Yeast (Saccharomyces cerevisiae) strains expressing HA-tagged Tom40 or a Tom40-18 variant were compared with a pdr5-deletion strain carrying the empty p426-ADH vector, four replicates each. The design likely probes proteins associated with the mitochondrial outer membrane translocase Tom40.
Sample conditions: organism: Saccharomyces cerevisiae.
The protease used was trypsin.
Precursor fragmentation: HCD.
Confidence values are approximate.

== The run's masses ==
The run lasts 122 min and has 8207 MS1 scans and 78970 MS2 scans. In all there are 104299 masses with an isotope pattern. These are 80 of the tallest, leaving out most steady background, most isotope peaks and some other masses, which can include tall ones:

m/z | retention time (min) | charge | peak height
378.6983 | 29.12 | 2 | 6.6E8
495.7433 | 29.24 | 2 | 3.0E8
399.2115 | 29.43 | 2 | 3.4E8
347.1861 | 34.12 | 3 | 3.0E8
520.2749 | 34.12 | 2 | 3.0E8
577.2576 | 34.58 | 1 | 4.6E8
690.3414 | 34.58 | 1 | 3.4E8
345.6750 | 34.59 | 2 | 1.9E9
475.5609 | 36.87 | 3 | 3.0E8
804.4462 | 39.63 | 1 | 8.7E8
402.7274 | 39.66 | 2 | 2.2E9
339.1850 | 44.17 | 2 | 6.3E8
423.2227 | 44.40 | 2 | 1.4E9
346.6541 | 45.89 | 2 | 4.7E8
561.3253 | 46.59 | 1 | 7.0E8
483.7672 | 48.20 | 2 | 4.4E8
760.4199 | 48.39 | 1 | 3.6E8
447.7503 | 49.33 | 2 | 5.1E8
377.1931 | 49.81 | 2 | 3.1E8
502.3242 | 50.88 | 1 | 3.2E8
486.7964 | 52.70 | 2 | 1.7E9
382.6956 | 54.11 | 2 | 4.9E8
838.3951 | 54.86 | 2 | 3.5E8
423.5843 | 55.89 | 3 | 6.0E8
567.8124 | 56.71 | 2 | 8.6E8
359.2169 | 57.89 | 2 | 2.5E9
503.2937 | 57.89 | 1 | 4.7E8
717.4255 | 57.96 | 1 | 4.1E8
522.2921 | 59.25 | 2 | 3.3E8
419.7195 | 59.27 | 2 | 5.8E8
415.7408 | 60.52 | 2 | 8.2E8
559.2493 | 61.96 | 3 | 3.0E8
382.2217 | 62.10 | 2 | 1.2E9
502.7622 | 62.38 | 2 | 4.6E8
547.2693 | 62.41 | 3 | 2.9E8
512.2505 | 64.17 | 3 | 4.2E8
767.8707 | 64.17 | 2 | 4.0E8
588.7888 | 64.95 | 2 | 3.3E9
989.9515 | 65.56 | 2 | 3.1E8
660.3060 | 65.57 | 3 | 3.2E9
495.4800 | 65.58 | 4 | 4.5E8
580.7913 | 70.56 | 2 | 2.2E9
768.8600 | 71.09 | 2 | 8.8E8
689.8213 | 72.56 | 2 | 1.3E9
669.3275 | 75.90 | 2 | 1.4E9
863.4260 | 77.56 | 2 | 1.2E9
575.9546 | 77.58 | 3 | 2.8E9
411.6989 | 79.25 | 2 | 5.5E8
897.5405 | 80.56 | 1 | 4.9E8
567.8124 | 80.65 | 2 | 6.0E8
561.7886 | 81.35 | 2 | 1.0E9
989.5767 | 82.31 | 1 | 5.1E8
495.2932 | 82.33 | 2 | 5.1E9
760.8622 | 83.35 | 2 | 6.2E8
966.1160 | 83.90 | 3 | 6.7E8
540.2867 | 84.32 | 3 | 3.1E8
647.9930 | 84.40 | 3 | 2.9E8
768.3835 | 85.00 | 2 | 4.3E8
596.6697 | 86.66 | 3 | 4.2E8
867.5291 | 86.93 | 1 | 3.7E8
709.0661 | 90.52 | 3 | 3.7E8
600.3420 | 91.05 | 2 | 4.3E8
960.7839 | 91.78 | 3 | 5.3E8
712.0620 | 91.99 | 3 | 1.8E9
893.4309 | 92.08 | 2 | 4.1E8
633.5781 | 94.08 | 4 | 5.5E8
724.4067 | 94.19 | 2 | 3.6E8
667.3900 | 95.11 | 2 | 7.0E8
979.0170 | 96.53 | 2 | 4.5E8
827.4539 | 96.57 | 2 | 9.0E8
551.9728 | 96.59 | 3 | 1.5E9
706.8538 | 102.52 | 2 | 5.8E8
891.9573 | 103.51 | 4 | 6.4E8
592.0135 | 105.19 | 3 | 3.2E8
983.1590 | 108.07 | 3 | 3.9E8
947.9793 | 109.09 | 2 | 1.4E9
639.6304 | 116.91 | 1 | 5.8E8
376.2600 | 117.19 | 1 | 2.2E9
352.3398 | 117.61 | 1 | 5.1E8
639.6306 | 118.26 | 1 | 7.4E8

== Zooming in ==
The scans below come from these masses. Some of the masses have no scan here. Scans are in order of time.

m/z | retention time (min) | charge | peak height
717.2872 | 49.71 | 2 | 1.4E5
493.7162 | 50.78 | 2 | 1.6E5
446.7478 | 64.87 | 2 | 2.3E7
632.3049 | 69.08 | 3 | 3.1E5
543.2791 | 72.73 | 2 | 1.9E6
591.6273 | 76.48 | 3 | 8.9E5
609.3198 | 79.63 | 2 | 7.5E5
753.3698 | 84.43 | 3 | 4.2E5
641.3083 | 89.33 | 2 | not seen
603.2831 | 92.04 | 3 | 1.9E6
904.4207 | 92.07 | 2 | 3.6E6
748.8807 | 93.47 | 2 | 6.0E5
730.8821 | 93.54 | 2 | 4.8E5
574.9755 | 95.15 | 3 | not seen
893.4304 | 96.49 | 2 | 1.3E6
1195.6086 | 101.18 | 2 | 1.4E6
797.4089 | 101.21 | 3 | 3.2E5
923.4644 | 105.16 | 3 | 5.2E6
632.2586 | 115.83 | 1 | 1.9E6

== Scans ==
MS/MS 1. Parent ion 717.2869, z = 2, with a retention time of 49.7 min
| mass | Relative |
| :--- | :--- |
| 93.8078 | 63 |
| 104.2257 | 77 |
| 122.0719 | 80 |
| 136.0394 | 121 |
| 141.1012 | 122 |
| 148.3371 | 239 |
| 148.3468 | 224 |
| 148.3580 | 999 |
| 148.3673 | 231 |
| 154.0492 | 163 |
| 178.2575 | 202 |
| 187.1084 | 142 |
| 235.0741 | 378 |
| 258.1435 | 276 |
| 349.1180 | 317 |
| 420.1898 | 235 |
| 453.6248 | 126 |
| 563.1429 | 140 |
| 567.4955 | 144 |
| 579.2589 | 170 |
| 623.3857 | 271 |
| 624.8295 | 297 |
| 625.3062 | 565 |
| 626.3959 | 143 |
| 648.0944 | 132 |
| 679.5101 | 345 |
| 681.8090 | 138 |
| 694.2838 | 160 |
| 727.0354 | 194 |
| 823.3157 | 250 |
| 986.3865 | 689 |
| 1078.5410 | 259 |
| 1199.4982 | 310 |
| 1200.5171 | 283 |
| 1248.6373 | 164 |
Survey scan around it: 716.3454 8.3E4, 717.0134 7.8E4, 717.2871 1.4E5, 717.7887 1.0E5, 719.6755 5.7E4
Fragment matches:
| m/z | ion |
|---|---|
| 579.2589 | y5 |
| 694.2838 | y6 +D |
| 823.3157 | y7 +E |
| 986.3865 | y8 +Y |
| 1199.4982 | y10 +NV |
| 235.0741 | b2 +SM[+15.9949] |
| 349.1180 | b3 +N |
Match: SM[+15.9949]NVYEDGC[+71.0371]SNK 90%

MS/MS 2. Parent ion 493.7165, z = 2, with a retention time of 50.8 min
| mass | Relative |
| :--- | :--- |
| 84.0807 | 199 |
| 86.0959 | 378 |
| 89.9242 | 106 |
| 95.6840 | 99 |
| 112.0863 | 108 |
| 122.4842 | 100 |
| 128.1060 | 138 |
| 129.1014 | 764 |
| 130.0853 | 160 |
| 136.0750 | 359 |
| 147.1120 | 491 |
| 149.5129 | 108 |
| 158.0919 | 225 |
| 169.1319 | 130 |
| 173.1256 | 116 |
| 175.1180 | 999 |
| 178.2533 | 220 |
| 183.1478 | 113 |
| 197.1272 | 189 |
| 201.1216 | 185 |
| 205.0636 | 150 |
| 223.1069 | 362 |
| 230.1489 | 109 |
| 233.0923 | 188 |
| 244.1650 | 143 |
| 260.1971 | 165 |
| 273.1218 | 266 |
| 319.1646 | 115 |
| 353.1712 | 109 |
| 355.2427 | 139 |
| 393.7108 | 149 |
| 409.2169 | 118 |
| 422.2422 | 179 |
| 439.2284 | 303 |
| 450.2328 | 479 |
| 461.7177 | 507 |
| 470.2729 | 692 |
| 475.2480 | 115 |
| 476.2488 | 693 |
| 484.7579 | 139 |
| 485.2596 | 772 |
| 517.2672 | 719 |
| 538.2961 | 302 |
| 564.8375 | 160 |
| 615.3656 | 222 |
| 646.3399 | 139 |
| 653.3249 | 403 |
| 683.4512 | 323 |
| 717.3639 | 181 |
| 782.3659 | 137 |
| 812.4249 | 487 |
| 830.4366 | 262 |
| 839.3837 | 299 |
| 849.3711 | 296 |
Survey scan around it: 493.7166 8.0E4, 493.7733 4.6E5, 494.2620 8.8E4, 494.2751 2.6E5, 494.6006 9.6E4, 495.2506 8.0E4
Fragment matches:
| m/z | ion |
|---|---|
| 175.1180 | y1 +R |
| 439.2284 | y3 +TY |
| 538.2961 | y4 +V |
| 653.3249 | y5 +D |
| 782.3659 | y6 +E |
| 839.3837 | y7 +G |
| 205.0636 | b2 +M[Oxidation]G |
| 158.0919 | y1-NH3 |
| 461.7177 | precursor-CH4SO^2+ |
| 112.0863 | Imm-R-NH3 |
| 136.0750 | Imm-Y |
Match: M[Oxidation]GEDVTYR 99%

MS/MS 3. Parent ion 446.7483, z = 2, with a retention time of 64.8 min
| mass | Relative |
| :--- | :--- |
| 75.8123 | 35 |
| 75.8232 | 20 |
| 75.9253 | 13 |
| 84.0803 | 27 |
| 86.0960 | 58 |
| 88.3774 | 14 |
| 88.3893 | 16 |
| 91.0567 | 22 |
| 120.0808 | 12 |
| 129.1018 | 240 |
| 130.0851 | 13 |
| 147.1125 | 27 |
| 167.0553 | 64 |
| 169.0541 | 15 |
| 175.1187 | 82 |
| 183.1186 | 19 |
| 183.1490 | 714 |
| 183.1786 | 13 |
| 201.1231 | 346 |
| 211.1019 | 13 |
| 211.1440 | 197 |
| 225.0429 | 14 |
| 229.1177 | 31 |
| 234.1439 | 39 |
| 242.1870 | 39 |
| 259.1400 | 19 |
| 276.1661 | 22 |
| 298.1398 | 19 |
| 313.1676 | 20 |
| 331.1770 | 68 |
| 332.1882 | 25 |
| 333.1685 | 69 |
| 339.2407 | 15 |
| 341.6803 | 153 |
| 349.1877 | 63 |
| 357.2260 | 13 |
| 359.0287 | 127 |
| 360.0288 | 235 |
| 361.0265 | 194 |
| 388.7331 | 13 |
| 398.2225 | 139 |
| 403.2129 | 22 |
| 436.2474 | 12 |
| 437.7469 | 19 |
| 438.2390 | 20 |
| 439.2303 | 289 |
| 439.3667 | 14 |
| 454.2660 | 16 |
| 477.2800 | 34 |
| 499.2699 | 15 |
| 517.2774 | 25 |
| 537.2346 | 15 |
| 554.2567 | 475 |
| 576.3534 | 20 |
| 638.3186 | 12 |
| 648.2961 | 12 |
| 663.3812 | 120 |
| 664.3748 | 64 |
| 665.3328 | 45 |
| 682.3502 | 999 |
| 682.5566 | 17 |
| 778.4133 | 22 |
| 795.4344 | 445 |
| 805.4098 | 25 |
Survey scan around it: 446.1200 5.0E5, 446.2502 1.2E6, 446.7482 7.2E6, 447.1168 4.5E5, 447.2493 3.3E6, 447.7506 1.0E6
Fragment matches:
| m/z | ion |
|---|---|
| 175.1187 | y1 +R |
| 276.1661 | y2 +T |
| 439.2303 | y3 +Y |
| 554.2567 | y4 +D |
| 682.3502 | y5 +K |
| 341.6803 | y5^2+ |
| 795.4344 | y6 +L |
| 398.2225 | y6^2+ |
| 211.1440 | b2 +PL |
| 339.2407 | b3 +K |
| 454.2660 | b4 +D |
| 259.1400 | y2-NH3 |
| 537.2346 | y4-NH3 |
| 665.3328 | y5-NH3 |
| 333.1685 | y5-NH3^2+ |
| 778.4133 | y6-NH3 |
| 183.1490 | a2 |
| 437.7469 | precursor-H2O^2+ |
| 438.2390 | precursor-NH3^2+ |
| 242.1870 | int LK |
| 84.0803 | Imm-K-NH3 |
| 86.0960 | Imm-L/I |
Match: PLKDYTR 99%

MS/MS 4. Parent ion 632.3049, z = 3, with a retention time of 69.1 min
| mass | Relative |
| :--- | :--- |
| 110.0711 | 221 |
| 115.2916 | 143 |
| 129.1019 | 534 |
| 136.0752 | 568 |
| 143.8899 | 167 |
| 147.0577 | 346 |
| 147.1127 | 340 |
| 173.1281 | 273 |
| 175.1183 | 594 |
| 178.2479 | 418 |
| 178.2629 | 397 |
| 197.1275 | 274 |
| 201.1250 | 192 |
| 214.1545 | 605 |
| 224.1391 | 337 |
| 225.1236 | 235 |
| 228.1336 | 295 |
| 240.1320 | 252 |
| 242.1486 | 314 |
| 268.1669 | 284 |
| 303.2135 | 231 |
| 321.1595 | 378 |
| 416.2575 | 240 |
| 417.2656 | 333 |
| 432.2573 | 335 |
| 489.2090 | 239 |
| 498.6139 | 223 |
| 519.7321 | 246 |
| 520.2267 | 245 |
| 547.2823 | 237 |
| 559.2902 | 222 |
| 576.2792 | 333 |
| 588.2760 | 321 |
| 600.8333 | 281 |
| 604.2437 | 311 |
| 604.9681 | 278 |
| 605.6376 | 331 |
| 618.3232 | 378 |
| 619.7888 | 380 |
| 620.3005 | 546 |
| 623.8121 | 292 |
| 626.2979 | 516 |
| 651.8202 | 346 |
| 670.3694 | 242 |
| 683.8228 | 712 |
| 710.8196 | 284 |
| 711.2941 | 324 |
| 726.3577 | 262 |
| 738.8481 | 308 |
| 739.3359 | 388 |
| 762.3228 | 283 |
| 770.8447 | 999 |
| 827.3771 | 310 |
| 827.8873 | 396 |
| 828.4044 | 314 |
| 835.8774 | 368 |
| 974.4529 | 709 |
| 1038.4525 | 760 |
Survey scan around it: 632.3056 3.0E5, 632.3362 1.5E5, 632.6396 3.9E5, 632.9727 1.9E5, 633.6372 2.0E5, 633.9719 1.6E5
Fragment matches:
| m/z | ion |
|---|---|
| 175.1183 | y1 +R |
| 432.2573 | y3 +KE |
| 547.2823 | y4 +D |
| 618.3232 | y5 +A |
| 1038.4525 | y9 |
| 519.7321 | y9^2+ |
| 576.2792 | y10^2+ +I |
| 619.7888 | y11^2+ +S |
| 683.8228 | y13^2+ +GA |
| 770.8447 | y14^2+ +C[+71.0371] |
| 827.3771 | y15^2+ +L |
| 242.1486 | b2 +QL |
| 974.4529 | y9-CH4SO |
| 651.8202 | y13-CH4SO^2+ |
| 762.3228 | y14-NH3^2+ |
| 224.1391 | b2-H2O |
| 225.1236 | b2-NH3 |
| 726.3577 | b7-H2O |
| 214.1545 | a2 |
| 626.2979 | precursor-H2O^3+ |
Match: QLLC[+71.0371]GASIGTM[+15.9949]DADKER 90%

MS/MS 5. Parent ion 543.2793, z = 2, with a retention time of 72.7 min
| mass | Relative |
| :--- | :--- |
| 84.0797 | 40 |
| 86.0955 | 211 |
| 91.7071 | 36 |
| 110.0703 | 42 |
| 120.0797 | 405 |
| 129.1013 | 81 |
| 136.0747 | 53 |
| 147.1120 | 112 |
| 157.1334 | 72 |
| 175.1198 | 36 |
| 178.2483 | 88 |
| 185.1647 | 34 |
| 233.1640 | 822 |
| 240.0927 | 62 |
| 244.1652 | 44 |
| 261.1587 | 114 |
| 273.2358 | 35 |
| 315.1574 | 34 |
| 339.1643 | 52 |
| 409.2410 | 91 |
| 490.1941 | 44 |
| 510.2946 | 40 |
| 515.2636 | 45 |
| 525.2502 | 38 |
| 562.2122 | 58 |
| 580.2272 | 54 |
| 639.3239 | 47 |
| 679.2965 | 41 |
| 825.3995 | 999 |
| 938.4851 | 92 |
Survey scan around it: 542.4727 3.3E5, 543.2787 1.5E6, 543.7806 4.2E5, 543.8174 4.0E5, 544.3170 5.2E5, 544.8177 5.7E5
Fragment matches:
| m/z | ion |
|---|---|
| 147.1120 | y1 +K |
| 409.2410 | y3 +YV |
| 510.2946 | y4 +T |
| 639.3239 | y5 +E |
| 825.3995 | y7 +GE |
| 938.4851 | y8 +I |
| 261.1587 | b2 +FI |
| 129.1013 | y1-H2O |
| 233.1640 | a2 |
| 84.0797 | Imm-K-NH3 |
| 86.0955 | Imm-L/I |
| 120.0797 | Imm-F |
| 136.0747 | Imm-Y |
Match: FIGEETYVK 99%

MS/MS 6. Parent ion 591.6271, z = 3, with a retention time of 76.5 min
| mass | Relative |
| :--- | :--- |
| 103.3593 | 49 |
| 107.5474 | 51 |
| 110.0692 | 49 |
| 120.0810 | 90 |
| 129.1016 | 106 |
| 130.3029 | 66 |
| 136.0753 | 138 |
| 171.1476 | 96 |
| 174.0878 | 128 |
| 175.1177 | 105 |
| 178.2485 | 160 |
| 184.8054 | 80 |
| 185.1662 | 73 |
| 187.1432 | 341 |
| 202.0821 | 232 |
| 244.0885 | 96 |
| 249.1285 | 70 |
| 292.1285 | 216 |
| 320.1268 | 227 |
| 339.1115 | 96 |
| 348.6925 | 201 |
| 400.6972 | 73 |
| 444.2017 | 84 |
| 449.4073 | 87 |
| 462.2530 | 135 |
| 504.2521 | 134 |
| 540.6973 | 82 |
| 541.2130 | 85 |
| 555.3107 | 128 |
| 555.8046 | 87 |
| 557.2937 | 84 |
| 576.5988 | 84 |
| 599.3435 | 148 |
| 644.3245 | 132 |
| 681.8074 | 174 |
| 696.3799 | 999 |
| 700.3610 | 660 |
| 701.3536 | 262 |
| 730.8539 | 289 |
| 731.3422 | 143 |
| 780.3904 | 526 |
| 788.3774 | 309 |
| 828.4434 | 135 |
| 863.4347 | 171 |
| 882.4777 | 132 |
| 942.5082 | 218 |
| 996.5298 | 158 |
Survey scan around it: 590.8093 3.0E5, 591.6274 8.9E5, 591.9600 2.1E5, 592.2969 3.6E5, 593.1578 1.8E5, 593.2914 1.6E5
Fragment matches:
| m/z | ion |
|---|---|
| 175.1177 | y1 +R |
| 696.3799 | y6 |
| 348.6925 | y6^2+ |
| 882.4777 | y8 +SV |
| 996.5298 | y9 +N |
| 555.3107 | y10^2+ +L |
| 202.0821 | b2 +NS |
| 174.0878 | a2 |
| 110.0692 | Imm-H |
| 120.0810 | Imm-F |
Match: NSNNSFLNSVPHSVTR 90%

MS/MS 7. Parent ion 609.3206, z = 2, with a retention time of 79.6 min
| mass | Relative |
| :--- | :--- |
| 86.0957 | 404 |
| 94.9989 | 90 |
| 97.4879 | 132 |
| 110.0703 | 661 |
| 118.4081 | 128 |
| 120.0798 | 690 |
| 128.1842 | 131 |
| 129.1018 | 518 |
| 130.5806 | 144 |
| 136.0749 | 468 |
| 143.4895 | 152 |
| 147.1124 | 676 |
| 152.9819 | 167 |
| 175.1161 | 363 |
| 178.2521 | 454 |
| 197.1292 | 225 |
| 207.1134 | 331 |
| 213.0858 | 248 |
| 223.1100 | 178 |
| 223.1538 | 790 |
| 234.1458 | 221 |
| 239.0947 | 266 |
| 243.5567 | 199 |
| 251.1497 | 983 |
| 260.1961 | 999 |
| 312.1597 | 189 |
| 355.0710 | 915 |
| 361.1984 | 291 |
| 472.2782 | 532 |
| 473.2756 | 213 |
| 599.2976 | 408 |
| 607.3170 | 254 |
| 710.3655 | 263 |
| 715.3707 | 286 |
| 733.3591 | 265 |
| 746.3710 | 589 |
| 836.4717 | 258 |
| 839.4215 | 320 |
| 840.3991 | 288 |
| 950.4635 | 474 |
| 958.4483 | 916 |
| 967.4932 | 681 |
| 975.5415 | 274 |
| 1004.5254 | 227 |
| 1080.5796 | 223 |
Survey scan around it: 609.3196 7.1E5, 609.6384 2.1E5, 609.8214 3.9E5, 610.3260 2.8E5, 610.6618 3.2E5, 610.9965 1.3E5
Fragment matches:
| m/z | ion |
|---|---|
| 147.1124 | y1 +K |
| 260.1961 | y2 +I |
| 472.2782 | y4 +PD |
| 839.4215 | y7 +GYF |
| 967.4932 | y8 +Q |
| 1080.5796 | y9 +L |
| 251.1497 | b2 +HL |
| 599.2976 | b5 +QGY |
| 746.3710 | b6 +F |
| 958.4483 | b8 +PD |
| 129.1018 | y1-H2O |
| 950.4635 | y8-NH3 |
| 361.1984 | b3-H2O |
| 223.1538 | a2 |
| 213.0858 | int PD |
| 86.0957 | Imm-L/I |
| 110.0703 | Imm-H |
| 120.0798 | Imm-F |
| 136.0749 | Imm-Y |
Match: HLQGYFPDIK 99%

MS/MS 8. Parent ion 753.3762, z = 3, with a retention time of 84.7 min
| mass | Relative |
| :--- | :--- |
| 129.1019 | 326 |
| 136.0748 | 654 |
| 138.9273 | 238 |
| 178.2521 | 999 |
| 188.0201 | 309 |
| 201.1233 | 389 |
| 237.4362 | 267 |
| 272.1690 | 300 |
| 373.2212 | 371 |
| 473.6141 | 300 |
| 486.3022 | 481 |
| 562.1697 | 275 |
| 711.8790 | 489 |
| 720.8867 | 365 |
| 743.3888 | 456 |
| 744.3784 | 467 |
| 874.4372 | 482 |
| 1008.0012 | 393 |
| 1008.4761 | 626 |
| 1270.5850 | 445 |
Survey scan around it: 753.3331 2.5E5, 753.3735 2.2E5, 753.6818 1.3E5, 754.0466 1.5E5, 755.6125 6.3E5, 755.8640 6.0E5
Fragment matches:
| m/z | ion |
|---|---|
| 272.1690 | y2 +PR |
| 373.2212 | y3 +T |
| 486.3022 | y4 +I |
| 874.4372 | y7 +DC[+71.0371]V |
| 1008.0012 | y18^2+ |
| 1270.5850 | b12 |
Match: LEASRPESLDDGIDC[+71.0371]VITPR at M+1 90%

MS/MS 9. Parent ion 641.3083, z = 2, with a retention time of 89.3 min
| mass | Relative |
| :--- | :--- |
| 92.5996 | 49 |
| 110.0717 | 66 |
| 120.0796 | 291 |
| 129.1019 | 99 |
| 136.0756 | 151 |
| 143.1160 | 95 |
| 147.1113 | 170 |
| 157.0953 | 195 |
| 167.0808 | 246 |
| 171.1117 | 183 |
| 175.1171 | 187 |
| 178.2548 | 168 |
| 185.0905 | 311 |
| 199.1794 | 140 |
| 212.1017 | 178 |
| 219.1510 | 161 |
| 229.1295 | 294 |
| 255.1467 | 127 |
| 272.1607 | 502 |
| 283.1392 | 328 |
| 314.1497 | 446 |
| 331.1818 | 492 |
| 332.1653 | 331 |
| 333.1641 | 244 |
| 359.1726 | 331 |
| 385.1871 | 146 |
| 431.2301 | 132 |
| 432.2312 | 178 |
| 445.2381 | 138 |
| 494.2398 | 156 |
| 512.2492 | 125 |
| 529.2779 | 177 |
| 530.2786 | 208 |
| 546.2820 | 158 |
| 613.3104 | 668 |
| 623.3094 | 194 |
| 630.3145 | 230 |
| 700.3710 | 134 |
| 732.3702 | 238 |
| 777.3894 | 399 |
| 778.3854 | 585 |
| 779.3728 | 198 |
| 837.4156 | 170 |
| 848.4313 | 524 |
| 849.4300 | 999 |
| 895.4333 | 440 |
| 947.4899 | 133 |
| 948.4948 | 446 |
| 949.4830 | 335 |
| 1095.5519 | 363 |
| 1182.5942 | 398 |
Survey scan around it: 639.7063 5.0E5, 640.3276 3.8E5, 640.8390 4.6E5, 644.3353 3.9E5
Fragment matches: -
Match: no confident match

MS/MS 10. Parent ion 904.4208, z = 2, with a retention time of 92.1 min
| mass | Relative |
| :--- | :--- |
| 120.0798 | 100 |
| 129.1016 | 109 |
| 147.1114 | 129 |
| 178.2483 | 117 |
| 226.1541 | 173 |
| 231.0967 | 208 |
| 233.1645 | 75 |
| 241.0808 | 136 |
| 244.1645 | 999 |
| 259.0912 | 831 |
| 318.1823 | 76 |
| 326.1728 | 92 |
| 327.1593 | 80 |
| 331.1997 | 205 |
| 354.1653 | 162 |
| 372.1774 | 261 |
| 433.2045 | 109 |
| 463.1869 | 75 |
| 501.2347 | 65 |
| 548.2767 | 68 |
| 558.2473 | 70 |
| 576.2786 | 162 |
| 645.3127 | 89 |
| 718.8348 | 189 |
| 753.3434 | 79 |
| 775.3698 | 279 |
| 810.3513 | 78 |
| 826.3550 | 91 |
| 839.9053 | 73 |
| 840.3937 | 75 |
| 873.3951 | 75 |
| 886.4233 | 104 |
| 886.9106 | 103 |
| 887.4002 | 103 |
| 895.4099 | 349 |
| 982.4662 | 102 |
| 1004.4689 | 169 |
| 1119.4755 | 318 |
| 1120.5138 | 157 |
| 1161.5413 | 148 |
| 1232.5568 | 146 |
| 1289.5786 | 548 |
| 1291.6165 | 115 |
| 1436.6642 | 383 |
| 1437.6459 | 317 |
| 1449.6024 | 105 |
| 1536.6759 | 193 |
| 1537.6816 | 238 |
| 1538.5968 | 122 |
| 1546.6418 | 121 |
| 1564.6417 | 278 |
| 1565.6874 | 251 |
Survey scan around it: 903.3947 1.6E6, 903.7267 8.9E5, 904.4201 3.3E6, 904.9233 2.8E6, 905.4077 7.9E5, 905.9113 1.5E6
Fragment matches:
| m/z | ion |
|---|---|
| 147.1114 | y1 +K |
| 244.1645 | y2 +P |
| 331.1997 | y3 +S |
| 982.4662 | y10 |
| 1119.4755 | y11 +D[Cation:Na] |
| 645.3127 | y13^2+ +GL |
| 1436.6642 | y14 +F |
| 718.8348 | y14^2+ |
| 775.3698 | y15^2+ +I |
| 839.9053 | y16^2+ +E |
| 259.0912 | b2 +EE |
| 372.1774 | b3 +I |
| 826.3550 | b7 |
| 1232.5568 | b11 |
| 1289.5786 | b12 +G |
| 129.1016 | y1-H2O |
| 226.1541 | y2-H2O |
| 241.0808 | b2-H2O |
| 354.1653 | b3-H2O |
| 501.2347 | b4-H2O |
| 558.2473 | b5-H2O |
| 1546.6418 | b15-H2O |
| 231.0967 | a2 |
| 895.4099 | precursor-H2O^2+ |
| 318.1823 | int IFG |
| 120.0798 | Imm-F |
Match: EEIFGLDTYAAGSTSPK with a sodium ion in place of a proton (+21.982 Da); the site is not settled 90%

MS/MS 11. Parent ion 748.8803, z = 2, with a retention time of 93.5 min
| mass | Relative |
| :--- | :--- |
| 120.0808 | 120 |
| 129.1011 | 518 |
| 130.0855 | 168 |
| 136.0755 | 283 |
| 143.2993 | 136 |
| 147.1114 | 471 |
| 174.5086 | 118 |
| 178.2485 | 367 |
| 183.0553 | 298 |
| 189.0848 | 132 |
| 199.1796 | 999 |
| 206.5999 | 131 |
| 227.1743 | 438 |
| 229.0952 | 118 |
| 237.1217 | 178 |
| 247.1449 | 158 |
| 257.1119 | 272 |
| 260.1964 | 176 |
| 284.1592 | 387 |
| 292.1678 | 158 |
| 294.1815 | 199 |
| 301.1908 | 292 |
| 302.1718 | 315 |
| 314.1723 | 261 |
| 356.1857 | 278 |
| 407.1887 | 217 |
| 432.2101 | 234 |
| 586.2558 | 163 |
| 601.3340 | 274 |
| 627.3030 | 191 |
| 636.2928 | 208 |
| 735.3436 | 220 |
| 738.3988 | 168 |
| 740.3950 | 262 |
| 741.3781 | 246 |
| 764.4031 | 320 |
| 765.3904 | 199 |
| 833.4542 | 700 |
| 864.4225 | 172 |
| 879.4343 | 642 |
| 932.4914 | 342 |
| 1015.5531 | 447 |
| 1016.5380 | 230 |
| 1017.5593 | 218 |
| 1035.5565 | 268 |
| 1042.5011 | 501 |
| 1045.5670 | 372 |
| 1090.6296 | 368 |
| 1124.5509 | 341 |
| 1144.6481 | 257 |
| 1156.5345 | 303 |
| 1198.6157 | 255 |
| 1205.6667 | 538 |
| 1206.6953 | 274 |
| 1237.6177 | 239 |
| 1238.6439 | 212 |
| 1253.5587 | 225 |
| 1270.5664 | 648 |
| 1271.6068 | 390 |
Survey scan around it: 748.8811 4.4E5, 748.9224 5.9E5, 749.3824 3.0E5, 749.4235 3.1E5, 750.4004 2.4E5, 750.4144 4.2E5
Fragment matches:
| m/z | ion |
|---|---|
| 147.1114 | y1 +K |
| 294.1815 | y2 +F |
| 601.3340 | y5 +GHL |
| 764.4031 | y6 +Y |
| 879.4343 | y7 +D |
| 1042.5011 | y8 +Y |
| 1156.5345 | y9 +N |
| 1270.5664 | y10 +N |
| 227.1743 | b2 +LL |
| 129.1011 | y1-H2O |
| 130.0855 | y1-NH3 |
| 1253.5587 | y10-NH3 |
| 199.1796 | a2 |
| 120.0808 | Imm-F |
| 136.0755 | Imm-Y |
Match: LLNNYDYGHLFK 99%

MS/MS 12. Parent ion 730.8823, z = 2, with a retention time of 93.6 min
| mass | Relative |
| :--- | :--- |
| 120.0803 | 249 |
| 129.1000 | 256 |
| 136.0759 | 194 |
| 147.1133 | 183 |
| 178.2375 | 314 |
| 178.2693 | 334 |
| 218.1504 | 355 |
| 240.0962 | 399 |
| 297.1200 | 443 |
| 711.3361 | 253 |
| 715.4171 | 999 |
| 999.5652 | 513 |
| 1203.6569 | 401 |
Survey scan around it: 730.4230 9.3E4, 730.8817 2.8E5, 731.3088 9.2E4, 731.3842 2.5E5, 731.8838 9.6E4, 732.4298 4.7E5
Fragment matches:
| m/z | ion |
|---|---|
| 147.1133 | y1 +K |
| 218.1504 | y2 +A |
| 715.4171 | y6 |
| 999.5652 | y9 +GNL |
| 1203.6569 | y11 +GF |
| 240.0962 | b2-H2O |
| 297.1200 | b3-H2O |
| 120.0803 | Imm-F |
Match: EQGFGNLPIC[+71.0371]IAK 90%

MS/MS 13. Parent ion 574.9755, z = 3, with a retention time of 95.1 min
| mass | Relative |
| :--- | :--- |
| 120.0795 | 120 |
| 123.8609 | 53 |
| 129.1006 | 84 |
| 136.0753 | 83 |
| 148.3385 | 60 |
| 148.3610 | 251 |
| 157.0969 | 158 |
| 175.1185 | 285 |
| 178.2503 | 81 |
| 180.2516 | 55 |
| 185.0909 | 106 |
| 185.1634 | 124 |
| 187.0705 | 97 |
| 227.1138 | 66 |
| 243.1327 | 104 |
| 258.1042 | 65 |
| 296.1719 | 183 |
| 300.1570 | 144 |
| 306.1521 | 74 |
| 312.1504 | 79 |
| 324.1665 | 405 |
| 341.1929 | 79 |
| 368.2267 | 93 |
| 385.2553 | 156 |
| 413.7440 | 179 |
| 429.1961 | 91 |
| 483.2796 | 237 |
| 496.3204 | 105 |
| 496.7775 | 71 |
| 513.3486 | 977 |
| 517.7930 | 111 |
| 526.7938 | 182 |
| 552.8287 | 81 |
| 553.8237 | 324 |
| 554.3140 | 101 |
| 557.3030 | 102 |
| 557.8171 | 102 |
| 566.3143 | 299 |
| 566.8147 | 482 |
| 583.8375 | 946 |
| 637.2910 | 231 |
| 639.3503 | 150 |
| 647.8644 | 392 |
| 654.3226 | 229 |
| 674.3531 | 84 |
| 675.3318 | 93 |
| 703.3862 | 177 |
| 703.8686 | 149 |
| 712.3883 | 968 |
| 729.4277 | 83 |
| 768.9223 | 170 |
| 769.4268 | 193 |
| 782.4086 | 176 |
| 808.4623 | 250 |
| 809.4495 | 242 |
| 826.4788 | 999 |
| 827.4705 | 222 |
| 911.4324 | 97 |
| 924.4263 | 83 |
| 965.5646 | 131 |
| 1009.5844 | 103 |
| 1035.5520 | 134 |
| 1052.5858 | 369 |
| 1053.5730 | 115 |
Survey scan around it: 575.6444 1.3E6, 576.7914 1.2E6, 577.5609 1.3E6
Fragment matches:
| m/z | ion |
|---|---|
| 175.1185 | y1 +R |
| 385.2553 | y3 +PL |
| 513.3486 | y4 +K |
| 729.4277 | y6 +TD |
| 826.4788 | y7 +P |
| 413.7440 | y7^2+ |
| 583.8375 | y10^2+ +PSR |
| 647.8644 | y11^2+ +Q |
| 712.3883 | y12^2+ +E |
| 768.9223 | y13^2+ +I |
| 187.0705 | b2 +DA |
| 300.1570 | b3 +I |
| 429.1961 | b4 +E |
| 368.2267 | y3-NH3 |
| 496.3204 | y4-NH3 |
| 808.4623 | y7-H2O |
| 809.4495 | y7-NH3 |
| 965.5646 | y8-NH3 |
| 483.2796 | y8-NH3^2+ |
| 1052.5858 | y9-NH3 |
| 526.7938 | y9-NH3^2+ |
| 639.3503 | y11-NH3^2+ |
| 703.3862 | y12-H2O^2+ |
| 703.8686 | y12-NH3^2+ |
| 637.2910 | b6-NH3 |
| 157.0969 | int PS-CO |
| 185.0909 | int PS |
| 243.1327 | int IE |
| 341.1929 | int PSR |
| 654.3226 | int PSRPTD |
| 769.4268 | y13^2+ M+1 |
Match: DAIEQPSRPTDKPLR 99%

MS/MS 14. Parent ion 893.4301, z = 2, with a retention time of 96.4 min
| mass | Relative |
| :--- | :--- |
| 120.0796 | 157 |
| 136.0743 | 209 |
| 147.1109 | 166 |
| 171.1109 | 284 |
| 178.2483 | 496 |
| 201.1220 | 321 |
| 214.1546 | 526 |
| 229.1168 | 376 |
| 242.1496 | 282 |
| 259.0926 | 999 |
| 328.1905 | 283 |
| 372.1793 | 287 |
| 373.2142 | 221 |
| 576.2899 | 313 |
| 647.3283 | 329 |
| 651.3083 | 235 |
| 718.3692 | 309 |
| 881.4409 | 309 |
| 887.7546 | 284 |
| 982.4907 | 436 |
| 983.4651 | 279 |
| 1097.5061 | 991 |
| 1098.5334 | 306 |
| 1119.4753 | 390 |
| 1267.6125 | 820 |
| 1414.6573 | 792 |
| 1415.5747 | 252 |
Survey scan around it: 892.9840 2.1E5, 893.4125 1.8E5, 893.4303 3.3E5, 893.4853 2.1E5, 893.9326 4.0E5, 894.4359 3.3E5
Relative to scan 10, this peptide measures about 21.98 Da lighter. The peaks in common include that scan's b2, b3 and y1. Shifted by that mass: that scan's y11 to 1097.5061, y14 to 1414.6573.
Fragment matches:
| m/z | ion |
|---|---|
| 147.1109 | y1 +K |
| 576.2899 | y6 |
| 647.3283 | y7 +A |
| 718.3692 | y8 +A |
| 881.4409 | y9 +Y |
| 982.4907 | y10 +T |
| 1097.5061 | y11 +D |
| 1267.6125 | y13 +GL |
| 1414.6573 | y14 +F |
| 259.0926 | b2 +EE |
| 372.1793 | b3 +I |
| 171.1109 | int GL |
| 201.1220 | int LD-CO |
| 229.1168 | int LD |
| 120.0796 | Imm-F |
| 136.0743 | Imm-Y |
Match: EEIFGLDTYAAGSTSPK 99%

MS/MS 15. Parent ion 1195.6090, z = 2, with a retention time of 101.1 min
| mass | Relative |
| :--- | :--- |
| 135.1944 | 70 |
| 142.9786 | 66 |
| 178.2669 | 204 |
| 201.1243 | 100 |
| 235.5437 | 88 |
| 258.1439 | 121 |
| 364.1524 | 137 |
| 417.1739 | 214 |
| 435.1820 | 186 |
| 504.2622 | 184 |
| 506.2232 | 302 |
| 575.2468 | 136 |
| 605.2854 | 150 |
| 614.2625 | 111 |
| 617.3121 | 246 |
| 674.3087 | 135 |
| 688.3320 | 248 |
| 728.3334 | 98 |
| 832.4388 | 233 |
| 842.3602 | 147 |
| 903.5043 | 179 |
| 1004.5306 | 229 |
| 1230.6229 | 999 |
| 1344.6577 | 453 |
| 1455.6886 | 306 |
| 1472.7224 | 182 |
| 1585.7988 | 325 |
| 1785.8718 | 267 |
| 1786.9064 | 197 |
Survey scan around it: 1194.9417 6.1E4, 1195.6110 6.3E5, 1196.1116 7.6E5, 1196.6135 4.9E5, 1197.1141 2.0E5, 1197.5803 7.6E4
Fragment matches:
| m/z | ion |
|---|---|
| 504.2622 | y4 |
| 832.4388 | y7 +SQI |
| 1004.5306 | y9 +TA |
| 1230.6229 | y11 +PE |
| 1344.6577 | y12 +N |
| 1472.7224 | y13 +Q |
| 1585.7988 | y14 +L |
| 435.1820 | b4 |
| 506.2232 | b5 +A |
| 605.2854 | b6 +V |
| 258.1439 | y2-H2O |
| 1455.6886 | y13-NH3 |
| 417.1739 | b4-H2O |
| 674.3087 | b7-H2O |
| 201.1243 | int SL |
Match: ASEFAVSLLQNPETASQIDIEK 90%

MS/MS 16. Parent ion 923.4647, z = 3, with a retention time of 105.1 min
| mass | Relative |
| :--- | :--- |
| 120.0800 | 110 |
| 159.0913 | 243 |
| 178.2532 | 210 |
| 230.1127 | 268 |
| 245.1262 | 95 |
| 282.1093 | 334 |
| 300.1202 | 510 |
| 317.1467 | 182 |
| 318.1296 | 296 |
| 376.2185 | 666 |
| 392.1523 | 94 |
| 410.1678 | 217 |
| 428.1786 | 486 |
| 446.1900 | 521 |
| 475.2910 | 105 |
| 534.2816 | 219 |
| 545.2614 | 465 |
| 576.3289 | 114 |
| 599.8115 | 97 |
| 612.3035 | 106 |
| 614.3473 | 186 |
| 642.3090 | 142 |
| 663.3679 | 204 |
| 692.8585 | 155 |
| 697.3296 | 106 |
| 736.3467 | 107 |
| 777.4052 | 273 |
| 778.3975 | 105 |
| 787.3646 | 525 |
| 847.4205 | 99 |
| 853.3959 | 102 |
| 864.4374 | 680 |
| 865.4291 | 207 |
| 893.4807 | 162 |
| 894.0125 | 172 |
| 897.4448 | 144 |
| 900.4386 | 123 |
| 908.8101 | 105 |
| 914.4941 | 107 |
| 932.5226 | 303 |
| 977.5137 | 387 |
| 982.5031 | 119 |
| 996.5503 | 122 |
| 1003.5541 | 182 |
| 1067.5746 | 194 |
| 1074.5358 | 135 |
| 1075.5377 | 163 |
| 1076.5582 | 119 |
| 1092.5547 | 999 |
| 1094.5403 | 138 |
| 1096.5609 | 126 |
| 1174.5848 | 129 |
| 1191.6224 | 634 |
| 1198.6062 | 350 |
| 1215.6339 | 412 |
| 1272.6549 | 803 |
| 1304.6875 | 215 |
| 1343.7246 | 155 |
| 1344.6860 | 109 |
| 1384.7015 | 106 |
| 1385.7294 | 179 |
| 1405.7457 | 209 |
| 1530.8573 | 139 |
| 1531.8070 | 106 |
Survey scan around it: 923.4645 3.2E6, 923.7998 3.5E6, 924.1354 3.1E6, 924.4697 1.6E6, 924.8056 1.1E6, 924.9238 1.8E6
Fragment matches:
| m/z | ion |
|---|---|
| 376.2185 | y3 +TQK |
| 475.2910 | y4 +V |
| 576.3289 | y5 +T |
| 663.3679 | y6 +S |
| 777.4052 | y7 +N |
| 864.4374 | y8 +S |
| 977.5137 | y9 +L |
| 1092.5547 | y10 +D |
| 1191.6224 | y11 +V |
| 1304.6875 | y12 +L |
| 1405.7457 | y13 +T |
| 318.1296 | b3 +[Acetyl]-SST |
| 446.1900 | b4 +Q |
| 545.2614 | b5 +V |
| 787.3646 | b8 +GNA |
| 900.4386 | b9 +L |
| 847.4205 | y8-NH3 |
| 1074.5358 | y10-H2O |
| 1075.5377 | y10-NH3 |
| 1174.5848 | y11-NH3 |
| 982.5031 | y19-H2O^2+ |
| 300.1202 | b3-H2O |
| 428.1786 | b4-H2O |
| 1384.7015 | precursor^2+ |
| 230.1127 | int TQ |
| 317.1467 | int STQ |
Match: [Acetyl]-SSTQVGNALSSSTTTLVDLSNSTVTQK 99%

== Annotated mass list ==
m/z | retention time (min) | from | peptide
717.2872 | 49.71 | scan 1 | SM[+15.9949]NVYEDGC[+71.0371]SNK
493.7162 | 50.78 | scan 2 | M[Oxidation]GEDVTYR
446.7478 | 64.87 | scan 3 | PLKDYTR
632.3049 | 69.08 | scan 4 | QLLC[+71.0371]GASIGTM[+15.9949]DADKER
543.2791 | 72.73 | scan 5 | FIGEETYVK
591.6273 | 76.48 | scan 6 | NSNNSFLNSVPHSVTR
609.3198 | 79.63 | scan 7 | HLQGYFPDIK
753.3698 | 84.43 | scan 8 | LEASRPESLDDGIDC[+71.0371]VITPR at M+1
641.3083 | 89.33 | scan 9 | no label
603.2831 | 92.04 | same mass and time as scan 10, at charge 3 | EEIFGLDTYAAGSTSPK with a sodium ion in place of a proton (+21.982 Da) (unlocalised)
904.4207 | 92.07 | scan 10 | EEIFGLDTYAAGSTSPK, carrying a sodium ion in place of a proton (+21.982 Da) at an undetermined site
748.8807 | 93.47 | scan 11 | LLNNYDYGHLFK
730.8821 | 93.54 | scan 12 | EQGFGNLPIC[+71.0371]IAK
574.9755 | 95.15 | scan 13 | DAIEQPSRPTDKPLR
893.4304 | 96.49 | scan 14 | EEIFGLDTYAAGSTSPK
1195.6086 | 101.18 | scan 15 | ASEFAVSLLQNPETASQIDIEK
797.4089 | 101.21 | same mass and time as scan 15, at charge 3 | ASEFAVSLLQNPETASQIDIEK
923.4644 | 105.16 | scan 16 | [Acetyl]-SSTQVGNALSSSTTTLVDLSNSTVTQK
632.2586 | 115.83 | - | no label